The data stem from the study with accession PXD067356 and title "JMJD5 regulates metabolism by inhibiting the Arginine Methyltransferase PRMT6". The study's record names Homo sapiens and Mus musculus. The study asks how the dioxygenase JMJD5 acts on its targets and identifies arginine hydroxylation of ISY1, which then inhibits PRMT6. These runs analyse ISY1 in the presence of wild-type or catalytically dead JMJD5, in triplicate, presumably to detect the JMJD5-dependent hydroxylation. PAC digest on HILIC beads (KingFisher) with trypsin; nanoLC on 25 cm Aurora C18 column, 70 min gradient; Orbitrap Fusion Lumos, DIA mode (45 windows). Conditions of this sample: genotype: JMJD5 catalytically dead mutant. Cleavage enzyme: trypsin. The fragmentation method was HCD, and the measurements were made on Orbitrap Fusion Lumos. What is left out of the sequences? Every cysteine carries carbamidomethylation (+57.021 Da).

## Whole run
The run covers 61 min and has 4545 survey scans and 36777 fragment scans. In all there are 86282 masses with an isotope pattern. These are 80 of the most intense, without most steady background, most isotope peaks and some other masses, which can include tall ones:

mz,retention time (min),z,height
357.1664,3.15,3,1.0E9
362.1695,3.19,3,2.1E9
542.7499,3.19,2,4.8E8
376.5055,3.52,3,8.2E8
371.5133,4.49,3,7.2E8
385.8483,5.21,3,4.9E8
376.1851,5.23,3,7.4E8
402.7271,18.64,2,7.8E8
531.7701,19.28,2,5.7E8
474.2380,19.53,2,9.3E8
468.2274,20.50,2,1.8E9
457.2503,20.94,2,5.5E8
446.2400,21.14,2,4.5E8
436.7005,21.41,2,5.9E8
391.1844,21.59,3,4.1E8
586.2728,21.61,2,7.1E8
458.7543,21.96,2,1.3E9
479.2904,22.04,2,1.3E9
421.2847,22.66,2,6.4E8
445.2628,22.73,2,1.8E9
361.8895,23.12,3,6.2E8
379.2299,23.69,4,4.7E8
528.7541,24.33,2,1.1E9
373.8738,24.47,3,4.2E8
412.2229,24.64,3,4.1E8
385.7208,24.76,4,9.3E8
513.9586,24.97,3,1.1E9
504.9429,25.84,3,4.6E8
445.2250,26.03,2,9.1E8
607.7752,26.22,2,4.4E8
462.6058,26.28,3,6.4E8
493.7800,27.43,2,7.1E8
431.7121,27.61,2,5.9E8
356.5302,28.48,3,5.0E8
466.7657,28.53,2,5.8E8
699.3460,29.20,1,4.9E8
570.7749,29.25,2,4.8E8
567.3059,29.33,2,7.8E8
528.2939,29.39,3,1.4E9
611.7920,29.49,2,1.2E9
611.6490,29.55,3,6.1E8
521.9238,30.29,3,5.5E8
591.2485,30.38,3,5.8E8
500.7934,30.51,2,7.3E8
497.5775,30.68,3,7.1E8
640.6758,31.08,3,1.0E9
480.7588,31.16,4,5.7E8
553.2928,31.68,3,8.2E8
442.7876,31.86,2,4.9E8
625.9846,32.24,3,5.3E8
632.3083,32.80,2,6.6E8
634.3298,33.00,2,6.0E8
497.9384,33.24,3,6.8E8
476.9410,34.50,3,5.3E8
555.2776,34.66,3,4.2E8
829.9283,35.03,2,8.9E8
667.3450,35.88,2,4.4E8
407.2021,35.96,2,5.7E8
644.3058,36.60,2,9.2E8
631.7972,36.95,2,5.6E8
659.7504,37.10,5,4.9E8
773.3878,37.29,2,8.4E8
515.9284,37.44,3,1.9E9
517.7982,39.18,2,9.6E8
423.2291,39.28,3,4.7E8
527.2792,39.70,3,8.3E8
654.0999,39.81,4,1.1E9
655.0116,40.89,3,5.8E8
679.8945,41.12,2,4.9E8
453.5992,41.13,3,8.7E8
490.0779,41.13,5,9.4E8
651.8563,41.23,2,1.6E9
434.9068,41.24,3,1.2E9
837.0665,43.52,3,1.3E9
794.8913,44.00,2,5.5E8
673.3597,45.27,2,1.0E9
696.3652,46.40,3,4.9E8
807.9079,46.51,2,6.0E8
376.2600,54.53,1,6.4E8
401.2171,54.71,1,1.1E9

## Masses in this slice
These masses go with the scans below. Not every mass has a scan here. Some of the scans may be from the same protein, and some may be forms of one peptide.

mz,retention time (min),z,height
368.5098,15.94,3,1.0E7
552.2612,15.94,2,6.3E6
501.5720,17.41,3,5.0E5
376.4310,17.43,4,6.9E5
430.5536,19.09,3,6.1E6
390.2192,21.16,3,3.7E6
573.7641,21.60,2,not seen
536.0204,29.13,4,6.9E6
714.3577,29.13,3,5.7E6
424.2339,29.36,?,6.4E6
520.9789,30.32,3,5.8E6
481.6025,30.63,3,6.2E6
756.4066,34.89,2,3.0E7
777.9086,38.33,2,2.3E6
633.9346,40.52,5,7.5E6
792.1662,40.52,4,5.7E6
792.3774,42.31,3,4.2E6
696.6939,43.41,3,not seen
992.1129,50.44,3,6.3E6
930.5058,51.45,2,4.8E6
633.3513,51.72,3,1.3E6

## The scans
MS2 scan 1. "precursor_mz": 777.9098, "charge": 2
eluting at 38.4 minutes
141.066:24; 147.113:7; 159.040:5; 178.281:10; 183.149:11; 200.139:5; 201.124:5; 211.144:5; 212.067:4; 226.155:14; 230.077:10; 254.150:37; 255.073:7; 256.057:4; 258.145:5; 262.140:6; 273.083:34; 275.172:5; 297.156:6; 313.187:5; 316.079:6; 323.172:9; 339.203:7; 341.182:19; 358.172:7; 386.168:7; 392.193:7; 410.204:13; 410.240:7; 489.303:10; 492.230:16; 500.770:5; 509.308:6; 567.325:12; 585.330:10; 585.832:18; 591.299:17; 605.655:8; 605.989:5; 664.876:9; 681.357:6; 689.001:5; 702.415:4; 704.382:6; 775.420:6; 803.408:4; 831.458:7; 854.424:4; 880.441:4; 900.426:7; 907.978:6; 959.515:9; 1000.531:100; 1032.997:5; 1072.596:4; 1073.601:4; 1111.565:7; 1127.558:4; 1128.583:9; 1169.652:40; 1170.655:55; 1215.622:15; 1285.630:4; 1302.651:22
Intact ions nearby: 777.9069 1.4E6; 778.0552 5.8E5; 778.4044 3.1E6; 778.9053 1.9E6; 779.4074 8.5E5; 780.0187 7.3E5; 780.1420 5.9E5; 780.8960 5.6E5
Interpreted peaks: 1170.655: y10 M+1, 1169.652: y10, 273.083: b2, 585.330: y10++, 489.303: y4, 959.515: y8, 358.172: a3, 255.073: b2-H2O, 386.168: b3, 147.113: y1, 339.203: int PLQ, 831.458: y7, 681.357: int PLQENV, 159.040: b1, 275.172: y2, 258.145: y2-NH3, 1073.601: y9 M+1, 256.057: b2-NH3, 1072.596: y9, 702.415: y6
What it could be: {"[+43.0058]-DNLPLQENVTIQK": 0.75, "something else": 0.25}

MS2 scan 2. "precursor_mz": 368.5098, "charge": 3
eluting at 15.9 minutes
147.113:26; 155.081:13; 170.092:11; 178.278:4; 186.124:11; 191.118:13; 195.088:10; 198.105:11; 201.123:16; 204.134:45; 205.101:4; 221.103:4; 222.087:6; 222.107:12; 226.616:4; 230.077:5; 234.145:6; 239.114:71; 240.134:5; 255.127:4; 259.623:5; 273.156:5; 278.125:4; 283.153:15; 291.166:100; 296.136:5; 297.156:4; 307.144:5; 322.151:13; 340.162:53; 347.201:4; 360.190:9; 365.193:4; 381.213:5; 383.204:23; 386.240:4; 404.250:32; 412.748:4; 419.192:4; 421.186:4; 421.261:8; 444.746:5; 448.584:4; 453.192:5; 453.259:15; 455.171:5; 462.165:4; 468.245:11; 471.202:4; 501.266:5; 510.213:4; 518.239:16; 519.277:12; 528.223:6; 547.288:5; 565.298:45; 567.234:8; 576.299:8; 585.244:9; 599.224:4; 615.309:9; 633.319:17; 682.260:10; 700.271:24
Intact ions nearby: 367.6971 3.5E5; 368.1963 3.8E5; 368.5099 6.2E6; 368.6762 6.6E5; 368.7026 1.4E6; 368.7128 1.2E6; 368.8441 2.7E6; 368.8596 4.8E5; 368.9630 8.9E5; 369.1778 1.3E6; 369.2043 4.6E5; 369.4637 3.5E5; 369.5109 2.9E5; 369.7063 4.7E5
Interpreted peaks: 291.166: y3, 239.114: b2, 340.162: b3, 204.134: y2, 404.250: y4, 147.113: y1, 700.271: b7, 633.319: y7, 201.123: int LS, 322.151: b3-H2O, 519.277: y5, 186.124: y2-H2O, 682.260: b7-H2O, 585.244: b6, 615.309: y7-H2O, 567.234: b6-H2O, 576.299: y6, 528.223: b5, 230.077: int GGD, 453.192: b4-H2O, 501.266: y5-H2O, 273.156: y3-H2O, 386.240: y4-H2O, 471.202: b4, 221.103: b2-H2O, 510.213: b5-H2O
What it could be: {"THTMGGDLSGK": 0.99}

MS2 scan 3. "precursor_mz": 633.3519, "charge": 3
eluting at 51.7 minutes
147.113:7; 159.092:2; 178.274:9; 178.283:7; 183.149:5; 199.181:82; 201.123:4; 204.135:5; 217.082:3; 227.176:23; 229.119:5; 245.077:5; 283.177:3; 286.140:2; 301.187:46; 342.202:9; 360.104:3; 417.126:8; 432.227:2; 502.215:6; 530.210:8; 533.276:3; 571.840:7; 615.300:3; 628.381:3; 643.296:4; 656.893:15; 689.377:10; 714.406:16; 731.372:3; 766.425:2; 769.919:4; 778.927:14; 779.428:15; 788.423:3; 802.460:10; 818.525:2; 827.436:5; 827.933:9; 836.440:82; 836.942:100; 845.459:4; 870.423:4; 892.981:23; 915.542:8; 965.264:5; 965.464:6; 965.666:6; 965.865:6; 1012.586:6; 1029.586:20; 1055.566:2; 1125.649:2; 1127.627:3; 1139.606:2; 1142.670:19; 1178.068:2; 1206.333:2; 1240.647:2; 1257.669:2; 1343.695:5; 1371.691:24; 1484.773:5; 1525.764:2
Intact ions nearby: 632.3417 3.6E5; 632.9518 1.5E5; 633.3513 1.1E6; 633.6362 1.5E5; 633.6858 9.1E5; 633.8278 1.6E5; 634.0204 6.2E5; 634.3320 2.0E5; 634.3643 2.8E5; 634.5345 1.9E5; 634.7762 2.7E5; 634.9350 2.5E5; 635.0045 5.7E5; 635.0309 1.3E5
Interpreted peaks: 836.942: y15++ M+1, 836.440: y15++, 199.181: a2, 301.187: y3, 892.981: y16++, 227.176: b2, 1029.586: y9, 1142.670: y10, 714.406: y13++, 656.893: y12++, 779.428: y14++ M+1, 778.927: y14++, 802.460: y7, 689.377: y6, 342.202: b3, 827.933: y15-NH3++, 915.542: y8, 417.126: int DEDG, 147.113: y1, 571.840: y10++, 204.135: y2, 245.077: int DE, 827.436: y15-H2O++, 229.119: int ID, 769.919: y14-H2O++, 201.123: int ID-CO, 643.296: b6, 283.177: y3-H2O, 217.082: int DE-CO, 360.104: int DED, 615.300: a6, 628.381: y11++, 533.276: y5, 432.227: y4, 286.140: int DGL, 1125.649: y10-NH3
What it could be: {"IIDEDGLLNLIRTMPGK": 0.99}

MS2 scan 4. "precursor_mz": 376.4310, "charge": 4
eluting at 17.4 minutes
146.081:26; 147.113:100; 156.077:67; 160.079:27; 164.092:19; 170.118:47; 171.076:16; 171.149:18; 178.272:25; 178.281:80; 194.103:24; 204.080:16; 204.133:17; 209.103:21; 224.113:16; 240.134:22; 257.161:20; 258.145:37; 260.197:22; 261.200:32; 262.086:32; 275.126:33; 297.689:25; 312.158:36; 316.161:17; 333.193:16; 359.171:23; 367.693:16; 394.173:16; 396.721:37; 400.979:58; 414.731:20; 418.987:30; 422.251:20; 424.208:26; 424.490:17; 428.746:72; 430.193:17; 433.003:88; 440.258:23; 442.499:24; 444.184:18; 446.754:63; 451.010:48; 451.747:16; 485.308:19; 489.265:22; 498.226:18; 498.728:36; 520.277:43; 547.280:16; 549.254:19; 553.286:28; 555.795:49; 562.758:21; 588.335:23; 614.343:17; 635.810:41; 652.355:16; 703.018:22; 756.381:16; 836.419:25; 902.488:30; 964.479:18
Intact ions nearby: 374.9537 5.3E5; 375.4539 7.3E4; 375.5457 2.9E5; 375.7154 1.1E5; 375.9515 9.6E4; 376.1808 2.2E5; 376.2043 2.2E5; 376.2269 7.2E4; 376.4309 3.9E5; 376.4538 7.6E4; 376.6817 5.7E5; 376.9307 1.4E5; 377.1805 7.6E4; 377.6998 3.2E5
Interpreted peaks: 147.113: y1, 555.795: y9++, 520.277: y8++, 635.810: y10++, 258.145: y2-NH3, 902.488: y7, 424.208: y10+++, 257.161: y2-H2O, 485.308: y4, 451.747: y7++, 547.280: y9-NH3++
What it could be: {"MTCAHCRTPLQK": 0.99}

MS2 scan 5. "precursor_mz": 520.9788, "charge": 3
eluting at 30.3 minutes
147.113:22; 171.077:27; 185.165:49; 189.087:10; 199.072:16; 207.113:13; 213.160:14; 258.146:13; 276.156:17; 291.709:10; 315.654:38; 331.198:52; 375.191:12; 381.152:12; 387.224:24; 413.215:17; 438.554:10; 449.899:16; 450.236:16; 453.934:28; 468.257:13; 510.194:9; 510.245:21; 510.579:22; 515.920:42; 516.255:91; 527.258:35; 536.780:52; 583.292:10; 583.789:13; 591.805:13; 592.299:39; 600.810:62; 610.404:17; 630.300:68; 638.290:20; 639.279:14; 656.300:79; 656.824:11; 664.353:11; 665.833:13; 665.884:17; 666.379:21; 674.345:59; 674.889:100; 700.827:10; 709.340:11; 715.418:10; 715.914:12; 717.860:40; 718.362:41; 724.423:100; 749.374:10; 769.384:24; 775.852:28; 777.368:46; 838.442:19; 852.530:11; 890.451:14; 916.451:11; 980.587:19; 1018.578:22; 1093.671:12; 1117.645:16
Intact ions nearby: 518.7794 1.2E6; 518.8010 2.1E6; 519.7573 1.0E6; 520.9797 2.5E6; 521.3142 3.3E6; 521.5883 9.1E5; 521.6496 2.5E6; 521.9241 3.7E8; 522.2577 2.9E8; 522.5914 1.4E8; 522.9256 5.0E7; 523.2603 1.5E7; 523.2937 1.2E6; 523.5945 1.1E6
Interpreted peaks: 724.423: y12++, 674.889: y11++, 331.198: y3, 185.165: a2, 147.113: y1, 666.379: y11-NH3++, 838.442: y7, 980.587: b8, 610.404: b5, 665.884: y11-H2O++, 213.160: b2, 468.257: y4, 1093.671: b9, 715.914: y12-NH3++, 852.530: b7, 715.418: y12-H2O++
What it could be: {"IVQRLIEQIHPSK": 0.99}
Probable second peptide in the scan: ESFQRFLENHEK/3 at m/z 521.92, with 276.156: y2, 413.215: y3, 527.258: y4, 656.300: y5, 769.384: y6, 916.451: y7

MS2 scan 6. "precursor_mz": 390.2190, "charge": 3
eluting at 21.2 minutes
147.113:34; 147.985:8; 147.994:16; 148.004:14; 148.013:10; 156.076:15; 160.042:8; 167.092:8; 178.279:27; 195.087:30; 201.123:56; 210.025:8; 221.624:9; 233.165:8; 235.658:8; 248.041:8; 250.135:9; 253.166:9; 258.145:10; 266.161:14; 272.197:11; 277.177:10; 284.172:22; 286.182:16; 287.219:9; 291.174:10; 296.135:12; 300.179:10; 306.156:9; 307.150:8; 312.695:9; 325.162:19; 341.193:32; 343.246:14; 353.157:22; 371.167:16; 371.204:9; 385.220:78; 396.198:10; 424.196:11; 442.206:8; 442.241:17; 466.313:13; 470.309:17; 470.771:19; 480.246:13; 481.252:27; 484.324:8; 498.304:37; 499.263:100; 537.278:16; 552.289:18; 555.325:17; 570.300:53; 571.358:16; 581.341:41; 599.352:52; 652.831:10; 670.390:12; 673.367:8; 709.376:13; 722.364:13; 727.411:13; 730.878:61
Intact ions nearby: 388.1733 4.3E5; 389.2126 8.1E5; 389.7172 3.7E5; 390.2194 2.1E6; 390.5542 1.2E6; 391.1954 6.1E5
Interpreted peaks: 499.263: y5, 385.220: b3, 201.123: a2, 570.300: y6, 599.352: b5, 581.341: b5-H2O, 498.304: b4, 147.113: y1, 341.193: y3, 195.087: int GH, 481.252: y5-H2O, 284.172: y2, 353.157: int GTGH, 470.771: y9++, 552.289: y6-H2O, 470.309: a4, 442.241: y4, 571.358: a5, 266.161: y2-H2O, 727.411: b7, 670.390: b6, 296.135: int TGH, 291.174: b5-H2O++, 300.179: b5++, 250.135: y5++, 221.624: y4++, 484.324: int LRLT, 167.092: int GH-CO
What it could be: {"DLRLTAGTGHK": 0.99}

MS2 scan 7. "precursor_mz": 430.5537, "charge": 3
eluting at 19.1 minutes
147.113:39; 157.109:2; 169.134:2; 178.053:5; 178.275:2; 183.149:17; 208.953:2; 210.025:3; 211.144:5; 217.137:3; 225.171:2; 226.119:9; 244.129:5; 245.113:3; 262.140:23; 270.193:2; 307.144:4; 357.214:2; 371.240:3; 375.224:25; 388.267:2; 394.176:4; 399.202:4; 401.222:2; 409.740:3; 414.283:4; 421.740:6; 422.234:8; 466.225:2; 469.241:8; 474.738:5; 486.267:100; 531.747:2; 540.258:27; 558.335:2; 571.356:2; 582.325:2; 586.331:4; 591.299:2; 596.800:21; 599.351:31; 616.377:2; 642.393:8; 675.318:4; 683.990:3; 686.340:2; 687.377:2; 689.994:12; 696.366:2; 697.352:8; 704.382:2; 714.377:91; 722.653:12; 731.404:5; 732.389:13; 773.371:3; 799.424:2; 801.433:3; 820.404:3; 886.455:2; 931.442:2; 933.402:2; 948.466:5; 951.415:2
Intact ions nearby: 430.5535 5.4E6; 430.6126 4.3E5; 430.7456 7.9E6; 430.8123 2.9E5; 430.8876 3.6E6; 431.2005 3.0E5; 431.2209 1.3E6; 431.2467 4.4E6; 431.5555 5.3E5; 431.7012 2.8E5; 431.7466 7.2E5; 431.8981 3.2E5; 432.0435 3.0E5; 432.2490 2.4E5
Interpreted peaks: 147.113: y1, 540.258: y9++, 596.800: y10++, 183.149: a2, 226.119: int GVS-H2O, 474.738: y8++, 211.144: b2, 244.129: int GVS, 948.466: y8, 394.176: y3, 307.144: y2, 820.404: y7, 466.225: y8-NH3++, 531.747: y9-NH3++, 931.442: y8-NH3
What it could be: {"PLMQNRGVSCK": 0.99}

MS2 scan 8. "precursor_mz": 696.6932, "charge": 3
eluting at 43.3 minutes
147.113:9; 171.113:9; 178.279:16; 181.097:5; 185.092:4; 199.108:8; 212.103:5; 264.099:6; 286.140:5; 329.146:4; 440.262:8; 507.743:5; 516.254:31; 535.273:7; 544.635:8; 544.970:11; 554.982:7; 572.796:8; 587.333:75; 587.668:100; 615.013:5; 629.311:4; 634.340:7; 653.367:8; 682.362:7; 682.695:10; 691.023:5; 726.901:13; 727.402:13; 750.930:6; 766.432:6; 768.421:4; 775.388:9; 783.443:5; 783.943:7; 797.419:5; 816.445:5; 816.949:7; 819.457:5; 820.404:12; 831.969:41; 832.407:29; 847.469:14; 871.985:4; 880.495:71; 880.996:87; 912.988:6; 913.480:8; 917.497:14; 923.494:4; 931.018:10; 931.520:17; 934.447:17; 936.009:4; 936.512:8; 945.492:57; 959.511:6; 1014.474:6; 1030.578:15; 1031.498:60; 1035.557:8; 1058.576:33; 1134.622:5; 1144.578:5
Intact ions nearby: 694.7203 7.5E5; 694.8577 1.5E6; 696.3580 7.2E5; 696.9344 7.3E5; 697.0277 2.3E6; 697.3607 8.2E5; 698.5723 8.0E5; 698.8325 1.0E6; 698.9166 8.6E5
Interpreted peaks: 847.469: y16++, 147.113: y1, 264.099: b2, 959.511: y9, 912.988: y17++, 691.023: precursor-NH3+++, 629.311: b12++
What it could be: {"[+43.0058]-GYMGHLTRVAGALVQNTEK": 0.30, "something else": 0.70}

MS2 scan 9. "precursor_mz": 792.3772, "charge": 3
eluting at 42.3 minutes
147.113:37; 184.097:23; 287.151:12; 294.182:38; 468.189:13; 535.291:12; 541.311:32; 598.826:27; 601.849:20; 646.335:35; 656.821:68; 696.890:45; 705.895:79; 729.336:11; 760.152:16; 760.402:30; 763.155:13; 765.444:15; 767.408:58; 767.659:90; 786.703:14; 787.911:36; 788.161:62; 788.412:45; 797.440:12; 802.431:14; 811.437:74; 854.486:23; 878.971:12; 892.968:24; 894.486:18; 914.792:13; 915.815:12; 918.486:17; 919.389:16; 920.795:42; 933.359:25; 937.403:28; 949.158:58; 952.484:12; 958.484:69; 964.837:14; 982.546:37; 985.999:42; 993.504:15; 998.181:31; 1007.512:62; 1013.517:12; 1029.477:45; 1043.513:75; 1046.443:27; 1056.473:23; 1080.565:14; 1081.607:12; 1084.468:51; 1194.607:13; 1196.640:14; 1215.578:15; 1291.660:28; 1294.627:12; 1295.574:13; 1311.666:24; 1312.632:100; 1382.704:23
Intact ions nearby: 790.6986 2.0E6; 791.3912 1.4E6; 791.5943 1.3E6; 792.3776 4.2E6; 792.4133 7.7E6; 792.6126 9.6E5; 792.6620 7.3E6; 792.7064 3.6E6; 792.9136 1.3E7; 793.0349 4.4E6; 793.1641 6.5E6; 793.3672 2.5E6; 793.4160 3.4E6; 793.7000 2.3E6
Interpreted peaks: 1084.468: b9, 147.113: y1, 646.335: y10++, 1291.660: y10, 937.403: b8, 1056.473: a9, 894.486: y7, 919.389: b8-H2O, 765.444: y6, 1080.565: y8, 786.703: precursor-NH3+++, 1194.607: y9, 1295.574: b11
What it could be: {"RAQEYDSSFPNWEFARMIK": 0.90}
Probable second peptide in the scan: QWTSMMEGLPSVATQEANMHK/3 at m/z 792.70, with 729.336: y6, 1029.477: y9, 1215.578: y11, 1312.632: y12

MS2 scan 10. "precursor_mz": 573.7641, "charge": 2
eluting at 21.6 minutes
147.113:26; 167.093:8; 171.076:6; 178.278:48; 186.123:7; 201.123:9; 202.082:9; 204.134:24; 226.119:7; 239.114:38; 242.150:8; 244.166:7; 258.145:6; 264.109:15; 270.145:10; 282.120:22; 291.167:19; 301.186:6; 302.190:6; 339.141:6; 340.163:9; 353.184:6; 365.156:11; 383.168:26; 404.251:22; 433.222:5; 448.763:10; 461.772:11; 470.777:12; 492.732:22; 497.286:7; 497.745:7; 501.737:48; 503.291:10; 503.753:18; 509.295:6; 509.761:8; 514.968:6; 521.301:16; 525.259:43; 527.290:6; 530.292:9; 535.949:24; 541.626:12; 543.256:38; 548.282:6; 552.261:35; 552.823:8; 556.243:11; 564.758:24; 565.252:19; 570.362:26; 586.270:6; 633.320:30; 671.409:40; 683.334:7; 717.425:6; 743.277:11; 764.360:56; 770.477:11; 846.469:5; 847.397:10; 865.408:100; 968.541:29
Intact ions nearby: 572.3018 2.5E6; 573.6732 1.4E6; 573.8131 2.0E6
Compared with scan 2, the neutral mass is about 43.01 Da heavier. Shared peaks include scan 2's y1, y2, y3, y4 and y7. Moved by the same mass: scan 2's b2 to 282.120, b3 to 383.168, b7 to 743.277.
Interpreted peaks: 865.408: y9, 764.360: y8, 501.737: y10++, 239.114: int HT, 633.320: y7, 147.113: y1, 383.168: b3, 204.134: y2, 564.758: precursor-H2O++, 404.251: y4, 492.732: y10-H2O++, 282.120: b2, 291.167: y3, 565.252: precursor-NH3++, 264.109: b2-H2O, 743.277: b7, 365.156: b3-H2O, 847.397: y9-H2O, 201.123: int LS, 186.123: y2-H2O, 258.145: int LSG
What it could be: {"[+43.0058]-THTMGGDLSGK": 0.85, "something else": 0.15}

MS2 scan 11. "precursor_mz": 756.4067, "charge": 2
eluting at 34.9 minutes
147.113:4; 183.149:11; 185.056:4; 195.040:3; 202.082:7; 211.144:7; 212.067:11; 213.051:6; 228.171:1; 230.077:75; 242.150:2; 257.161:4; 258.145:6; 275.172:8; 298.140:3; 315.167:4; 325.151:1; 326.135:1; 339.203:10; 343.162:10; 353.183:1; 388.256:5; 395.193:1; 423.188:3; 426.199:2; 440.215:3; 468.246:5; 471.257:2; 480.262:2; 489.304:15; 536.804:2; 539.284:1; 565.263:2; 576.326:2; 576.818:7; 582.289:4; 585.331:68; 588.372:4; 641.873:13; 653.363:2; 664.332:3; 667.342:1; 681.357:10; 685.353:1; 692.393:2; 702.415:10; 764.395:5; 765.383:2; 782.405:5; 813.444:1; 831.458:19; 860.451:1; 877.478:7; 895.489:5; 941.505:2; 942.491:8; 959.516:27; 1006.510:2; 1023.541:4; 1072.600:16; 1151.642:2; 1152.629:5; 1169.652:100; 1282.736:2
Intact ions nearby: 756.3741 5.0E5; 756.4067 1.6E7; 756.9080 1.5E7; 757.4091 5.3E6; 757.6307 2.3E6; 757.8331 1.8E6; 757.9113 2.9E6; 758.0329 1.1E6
Interpreted peaks: 1169.652: y10, 230.077: b2, 585.331: y10++, 959.516: y8, 831.458: y7, 1072.600: y9, 489.304: y4, 641.873: y11++, 183.149: int LP-CO, 212.067: b2-H2O, 681.357: b6, 343.162: b3, 702.415: y6, 339.203: int PLQ, 275.172: y2, 942.491: y8-NH3, 211.144: int LP, 202.082: a2, 576.818: y10-NH3++, 213.051: b2-NH3, 258.145: y2-NH3, 388.256: y3, 1152.629: y10-NH3, 468.246: int PLQE, 147.113: y1, 315.167: a3, 257.161: y2-H2O, 582.289: int PLQEN, 588.372: y5, 664.332: b6-NH3, 423.188: b4-NH3, 440.215: b4, 1151.642: y10-H2O, 1282.736: y11, 941.505: y8-H2O, 653.363: a6, 242.150: int LQ, 471.257: y8-H2O++, 576.326: y10-H2O++, 480.262: y8++, 536.804: y9++, 325.151: b3-H2O, 326.135: b3-NH3, 813.444: y7-H2O
What it could be: {"DNLPLQENVTIQK": 0.99}

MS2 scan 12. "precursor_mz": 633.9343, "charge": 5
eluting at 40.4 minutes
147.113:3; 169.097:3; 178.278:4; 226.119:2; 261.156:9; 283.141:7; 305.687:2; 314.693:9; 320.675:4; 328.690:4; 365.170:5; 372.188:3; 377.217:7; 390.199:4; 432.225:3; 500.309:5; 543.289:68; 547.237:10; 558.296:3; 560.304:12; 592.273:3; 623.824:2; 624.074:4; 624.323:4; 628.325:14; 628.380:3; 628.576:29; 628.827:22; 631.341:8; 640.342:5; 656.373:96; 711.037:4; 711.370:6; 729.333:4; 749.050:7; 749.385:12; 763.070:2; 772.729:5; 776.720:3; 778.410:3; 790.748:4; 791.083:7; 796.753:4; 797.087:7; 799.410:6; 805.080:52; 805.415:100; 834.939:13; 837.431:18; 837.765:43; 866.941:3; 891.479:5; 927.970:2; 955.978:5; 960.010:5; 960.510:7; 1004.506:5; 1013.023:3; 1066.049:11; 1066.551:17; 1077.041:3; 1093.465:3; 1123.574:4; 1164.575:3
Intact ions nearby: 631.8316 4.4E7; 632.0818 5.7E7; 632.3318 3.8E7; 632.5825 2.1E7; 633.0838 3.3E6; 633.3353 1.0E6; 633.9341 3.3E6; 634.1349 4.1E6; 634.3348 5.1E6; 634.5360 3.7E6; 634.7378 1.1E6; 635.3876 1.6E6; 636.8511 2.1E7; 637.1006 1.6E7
Interpreted peaks: 805.415: y23+++ M+1, 656.373: b6, 543.289: b5, 805.080: y23+++, 837.765: y24+++ M+1, 837.431: y24+++, 1066.551: y20++ M+1, 834.939: y16++, 560.304: y5, 749.385: y21+++ M+1, 1066.049: y20++, 261.156: y2, 631.341: y6, 797.087: b23+++ M+1, 283.141: int PAN, 960.510: y18++ M+1, 749.050: y21+++, 377.217: b7++, 711.370: y20+++ M+1, 891.479: y17++, 960.010: y18++, 640.342: y18+++, 772.729: y22+++, 796.753: b23+++, 624.323: b12++, 328.690: b6++, 711.037: y20+++, 390.199: y3, 372.188: y3-H2O, 778.410: y7, 169.097: int PA, 592.273: int PPANPD, 558.296: b11-NH3++, 147.113: y1, 628.380: a6, 763.070: b22+++
What it could be: {"SRIADLPPANPDHIGGYRLATATFAGIENK": 0.99}

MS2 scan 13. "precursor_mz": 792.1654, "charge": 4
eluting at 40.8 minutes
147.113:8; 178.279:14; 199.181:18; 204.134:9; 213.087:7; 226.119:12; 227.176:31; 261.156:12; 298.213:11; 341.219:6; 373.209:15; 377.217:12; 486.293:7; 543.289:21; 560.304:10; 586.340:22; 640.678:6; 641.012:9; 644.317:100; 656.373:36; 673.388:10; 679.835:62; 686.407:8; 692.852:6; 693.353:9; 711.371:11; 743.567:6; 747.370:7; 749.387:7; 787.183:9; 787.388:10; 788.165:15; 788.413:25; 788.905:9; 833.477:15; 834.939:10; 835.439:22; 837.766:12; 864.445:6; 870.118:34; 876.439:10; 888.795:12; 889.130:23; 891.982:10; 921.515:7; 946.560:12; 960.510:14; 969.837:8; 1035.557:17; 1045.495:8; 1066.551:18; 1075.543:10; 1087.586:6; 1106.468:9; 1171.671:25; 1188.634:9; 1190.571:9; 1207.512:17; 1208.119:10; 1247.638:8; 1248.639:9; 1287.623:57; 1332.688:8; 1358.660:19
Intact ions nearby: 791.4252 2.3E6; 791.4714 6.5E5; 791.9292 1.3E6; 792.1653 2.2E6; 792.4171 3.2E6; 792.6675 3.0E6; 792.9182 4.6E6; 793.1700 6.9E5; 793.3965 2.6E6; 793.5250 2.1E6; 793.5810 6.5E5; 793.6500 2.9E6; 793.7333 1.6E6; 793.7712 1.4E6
Same neutral mass as scan 12, in a different charge state and at about the same time. The peaks in common include that scan's b5, b6, b7++, y1, y2, y5 and y16++.
Interpreted peaks: 656.373: b6, 543.289: b5, 1035.557: b10, 377.217: b7++, 261.156: y2, 834.939: y16++, 560.304: y5, 693.353: b13++ M+1, 1248.639: b12 M+1, 1247.638: b12, 147.113: y1, 921.515: b9, 749.387: b14++, 692.852: b13++
What it could be: {"SRIADLPPANPDHIGGYRLATATFAGIENK": 0.90}

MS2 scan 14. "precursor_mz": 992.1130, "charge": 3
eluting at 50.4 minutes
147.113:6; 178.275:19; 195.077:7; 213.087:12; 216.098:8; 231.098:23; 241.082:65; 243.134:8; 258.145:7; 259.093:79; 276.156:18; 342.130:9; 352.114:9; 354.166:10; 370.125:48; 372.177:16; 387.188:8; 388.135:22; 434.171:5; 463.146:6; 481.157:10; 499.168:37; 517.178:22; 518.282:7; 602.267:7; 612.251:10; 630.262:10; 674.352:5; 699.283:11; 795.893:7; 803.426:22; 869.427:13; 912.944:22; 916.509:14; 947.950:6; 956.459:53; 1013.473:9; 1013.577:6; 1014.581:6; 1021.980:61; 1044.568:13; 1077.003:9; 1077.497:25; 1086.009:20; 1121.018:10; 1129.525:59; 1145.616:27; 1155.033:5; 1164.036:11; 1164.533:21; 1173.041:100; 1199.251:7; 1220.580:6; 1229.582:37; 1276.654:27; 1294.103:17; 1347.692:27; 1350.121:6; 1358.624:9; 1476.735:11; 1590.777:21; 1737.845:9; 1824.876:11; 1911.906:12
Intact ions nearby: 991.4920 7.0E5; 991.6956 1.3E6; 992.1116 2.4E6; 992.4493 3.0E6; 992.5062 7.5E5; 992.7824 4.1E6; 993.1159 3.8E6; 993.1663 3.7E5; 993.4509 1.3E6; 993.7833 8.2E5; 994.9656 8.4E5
Interpreted peaks: 1173.041: y20++, 259.093: b2, 241.082: b2-H2O, 1021.980: y17++, 1129.525: y19++, 956.459: y16++, 370.125: b3-H2O, 499.168: b4-H2O, 1229.582: y21++, 1145.616: y9, 1276.654: y10, 1347.692: y11, 1077.497: y18-NH3++, 231.098: a2, 803.426: y6, 517.178: b4, 388.135: b3, 912.944: y15++, 1164.533: y20-NH3++, 1590.777: y13, 1086.009: y18++, 276.156: y2, 1294.103: y22++, 372.177: int EEL, 916.509: y7, 1044.568: y8, 869.427: y14++, 1911.906: y16, 1476.735: y12, 699.283: b6-H2O, 1824.876: y15, 1164.036: y20-H2O++, 612.251: b5-H2O, 354.166: int EEL-H2O, 1121.018: y19-NH3++, 630.262: b5, 1737.845: y14, 1077.003: y18-H2O++, 1358.624: y23++, 1013.473: y17-NH3++, 216.098: int SQ, 243.134: int EL, 387.188: y3-H2O, 258.145: y2-H2O, 795.893: y13++, 518.282: y4, 602.267: a5, 147.113: y1, 1350.121: y23-NH3++, 947.950: y16-NH3++, 1220.580: y21-H2O++, 674.352: y11++, 434.171: int SSQM
What it could be: {"EEEELSSQMSSFNEAMTQIRELEEK": 0.99}

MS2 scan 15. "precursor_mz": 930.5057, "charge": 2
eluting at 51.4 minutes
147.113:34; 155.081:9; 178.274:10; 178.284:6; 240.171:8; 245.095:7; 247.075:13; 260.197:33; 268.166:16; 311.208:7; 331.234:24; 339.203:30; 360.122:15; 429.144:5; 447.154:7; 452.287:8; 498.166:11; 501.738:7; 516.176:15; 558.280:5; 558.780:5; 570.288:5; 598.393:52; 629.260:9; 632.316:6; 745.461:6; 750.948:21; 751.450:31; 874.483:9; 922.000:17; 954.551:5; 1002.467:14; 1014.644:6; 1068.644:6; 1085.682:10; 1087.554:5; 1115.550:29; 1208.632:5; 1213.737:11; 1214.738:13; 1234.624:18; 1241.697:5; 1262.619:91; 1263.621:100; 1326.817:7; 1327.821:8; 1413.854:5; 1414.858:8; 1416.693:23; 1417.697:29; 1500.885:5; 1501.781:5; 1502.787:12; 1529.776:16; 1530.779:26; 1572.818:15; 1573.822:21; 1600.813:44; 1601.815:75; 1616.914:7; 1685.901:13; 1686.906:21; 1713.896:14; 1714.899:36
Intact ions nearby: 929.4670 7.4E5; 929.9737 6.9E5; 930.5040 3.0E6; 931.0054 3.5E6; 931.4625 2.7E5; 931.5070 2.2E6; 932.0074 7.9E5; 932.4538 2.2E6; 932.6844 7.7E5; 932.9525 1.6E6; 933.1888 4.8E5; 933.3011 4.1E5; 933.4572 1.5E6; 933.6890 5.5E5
Interpreted peaks: 1263.621: b11 M+1, 1262.619: b11, 1601.815: b15 M+1, 598.393: y6, 1600.813: b15, 147.113: y1, 260.197: y2, 751.450: y14++ M+1, 339.203: int PGLA, 1115.550: b10, 1417.697: b13 M+1, 1530.779: b14 M+1, 331.234: y3, 1416.693: b13, 750.948: y14++, 1686.906: a16 M+1, 1573.822: a15 M+1, 1234.624: a11, 922.000: precursor-NH3++, 1529.776: b14, 268.166: int PGL, 1572.818: a15, 516.176: b5-H2O, 360.122: b3, 1002.467: b9, 1713.896: b16, 1214.738: y11 M+1, 247.075: int MD, 1685.901: a16, 1213.737: y11, 1085.682: y10, 629.260: b6-H2O, 155.081: int PG, 1414.858: y13 M+1, 1327.821: y12 M+1, 452.287: int PGLAI, 1326.817: y12, 501.738: b9++, 447.154: b4, 245.095: b2, 745.461: y7, 1014.644: y9, 429.144: b4-H2O, 558.780: b10++ M+1, 1501.781: a14, 1087.554: a10, 1413.854: y13, 1500.885: y14, 558.280: b10++
What it could be: {"[+42.0106]-AMDSSLQARLFPGLAIK": 0.99}

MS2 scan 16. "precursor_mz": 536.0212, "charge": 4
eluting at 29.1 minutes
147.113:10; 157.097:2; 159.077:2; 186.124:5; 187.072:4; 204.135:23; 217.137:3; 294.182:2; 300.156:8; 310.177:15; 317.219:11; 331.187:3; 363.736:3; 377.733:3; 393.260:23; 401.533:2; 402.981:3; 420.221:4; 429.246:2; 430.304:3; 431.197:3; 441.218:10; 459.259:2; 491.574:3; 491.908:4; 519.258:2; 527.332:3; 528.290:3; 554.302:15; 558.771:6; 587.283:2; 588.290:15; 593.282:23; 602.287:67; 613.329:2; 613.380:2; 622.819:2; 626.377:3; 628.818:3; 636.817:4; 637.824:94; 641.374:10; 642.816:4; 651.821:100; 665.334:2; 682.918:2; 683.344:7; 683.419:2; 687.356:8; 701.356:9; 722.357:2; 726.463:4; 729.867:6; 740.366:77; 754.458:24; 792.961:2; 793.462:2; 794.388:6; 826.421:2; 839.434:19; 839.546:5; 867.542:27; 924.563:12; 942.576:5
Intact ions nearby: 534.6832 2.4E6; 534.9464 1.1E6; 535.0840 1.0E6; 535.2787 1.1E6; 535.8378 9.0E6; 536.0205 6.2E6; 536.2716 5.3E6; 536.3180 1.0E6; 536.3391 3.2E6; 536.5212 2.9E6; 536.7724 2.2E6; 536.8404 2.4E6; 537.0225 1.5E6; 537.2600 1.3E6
Interpreted peaks: 651.821: b12++, 740.366: y6, 602.287: b11++, 593.282: b11-H2O++, 839.434: y7, 310.177: y2, 554.302: y4, 147.113: y1, 441.218: y3, 701.356: b13++, 300.156: int GEL, 683.344: y5, 558.771: b10++, 794.388: b15++, 729.867: b14++, 420.221: y7++, 642.816: b12-H2O++, 187.072: int GE, 431.197: int GELM, 722.357: y6-H2O, 665.334: y5-H2O, 157.097: int VG, 159.077: int GE-CO
What it could be: {"TRMQNQRGSGSVVGELMYK": 0.99}

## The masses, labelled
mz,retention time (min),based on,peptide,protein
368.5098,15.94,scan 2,THTMGGDLSGK,KIF2C
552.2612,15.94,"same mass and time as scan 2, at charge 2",THTMGGDLSGK,KIF2C
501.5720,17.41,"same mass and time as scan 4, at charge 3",MTCAHCRTPLQK,ZMYM3
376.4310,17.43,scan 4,MTCAHCRTPLQK,ZMYM3
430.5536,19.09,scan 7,PLMQNRGVSCK,ZMYM3
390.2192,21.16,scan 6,DLRLTAGTGHK,NUP160
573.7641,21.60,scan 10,[+43.0058]-THTMGGDLSGK,KIF2C
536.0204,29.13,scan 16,TRMQNQRGSGSVVGELMYK,SLC25A12
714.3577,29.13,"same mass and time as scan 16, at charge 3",TRMQNQRGSGSVVGELMYK,SLC25A12
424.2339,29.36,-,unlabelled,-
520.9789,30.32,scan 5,IVQRLIEQIHPSK,PPP6R1
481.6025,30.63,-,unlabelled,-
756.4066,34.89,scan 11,DNLPLQENVTIQK,KIF2C
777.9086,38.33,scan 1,[+43.0058]-DNLPLQENVTIQK (uncertain),"KIF2C, if the peptide is right"
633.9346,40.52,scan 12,SRIADLPPANPDHIGGYRLATATFAGIENK,SLC25A12
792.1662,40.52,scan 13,SRIADLPPANPDHIGGYRLATATFAGIENK,SLC25A12
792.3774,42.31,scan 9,RAQEYDSSFPNWEFARMIK,KIF2C
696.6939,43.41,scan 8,[+43.0058]-GYMGHLTRVAGALVQNTEK (only a guess),"PPP6R1, if the peptide is right"
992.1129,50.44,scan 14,EEEELSSQMSSFNEAMTQIRELEEK,KIF2C
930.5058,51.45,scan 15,[+42.0106]-AMDSSLQARLFPGLAIK,KIF2C
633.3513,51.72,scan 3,IIDEDGLLNLIRTMPGK,RFC1

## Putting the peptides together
- Scans 2, 9, 10, 11, 14 and 15: 5 peptides of Kinesin-like protein KIF2C (KIF2C, Q99661). These scans cover residues 2-18, 78-90, 219-237, 355-365 and 623-647 of its 725 residues. Scan 1 may belong here too.
- Scans 4 and 7: 2 peptides of Zinc finger MYM-type protein 3 (ZMYM3, Q14202). These scans cover residues 309-320 and 837-847 of its 1370 residues.
- Scans 12, 13 and 16: 2 peptides of Electrogenic aspartate/glutamate antiporter SLC25A12, mitochondrial (SLC25A12, O75746). These scans cover residues 352-370 and 623-652 of its 678 residues.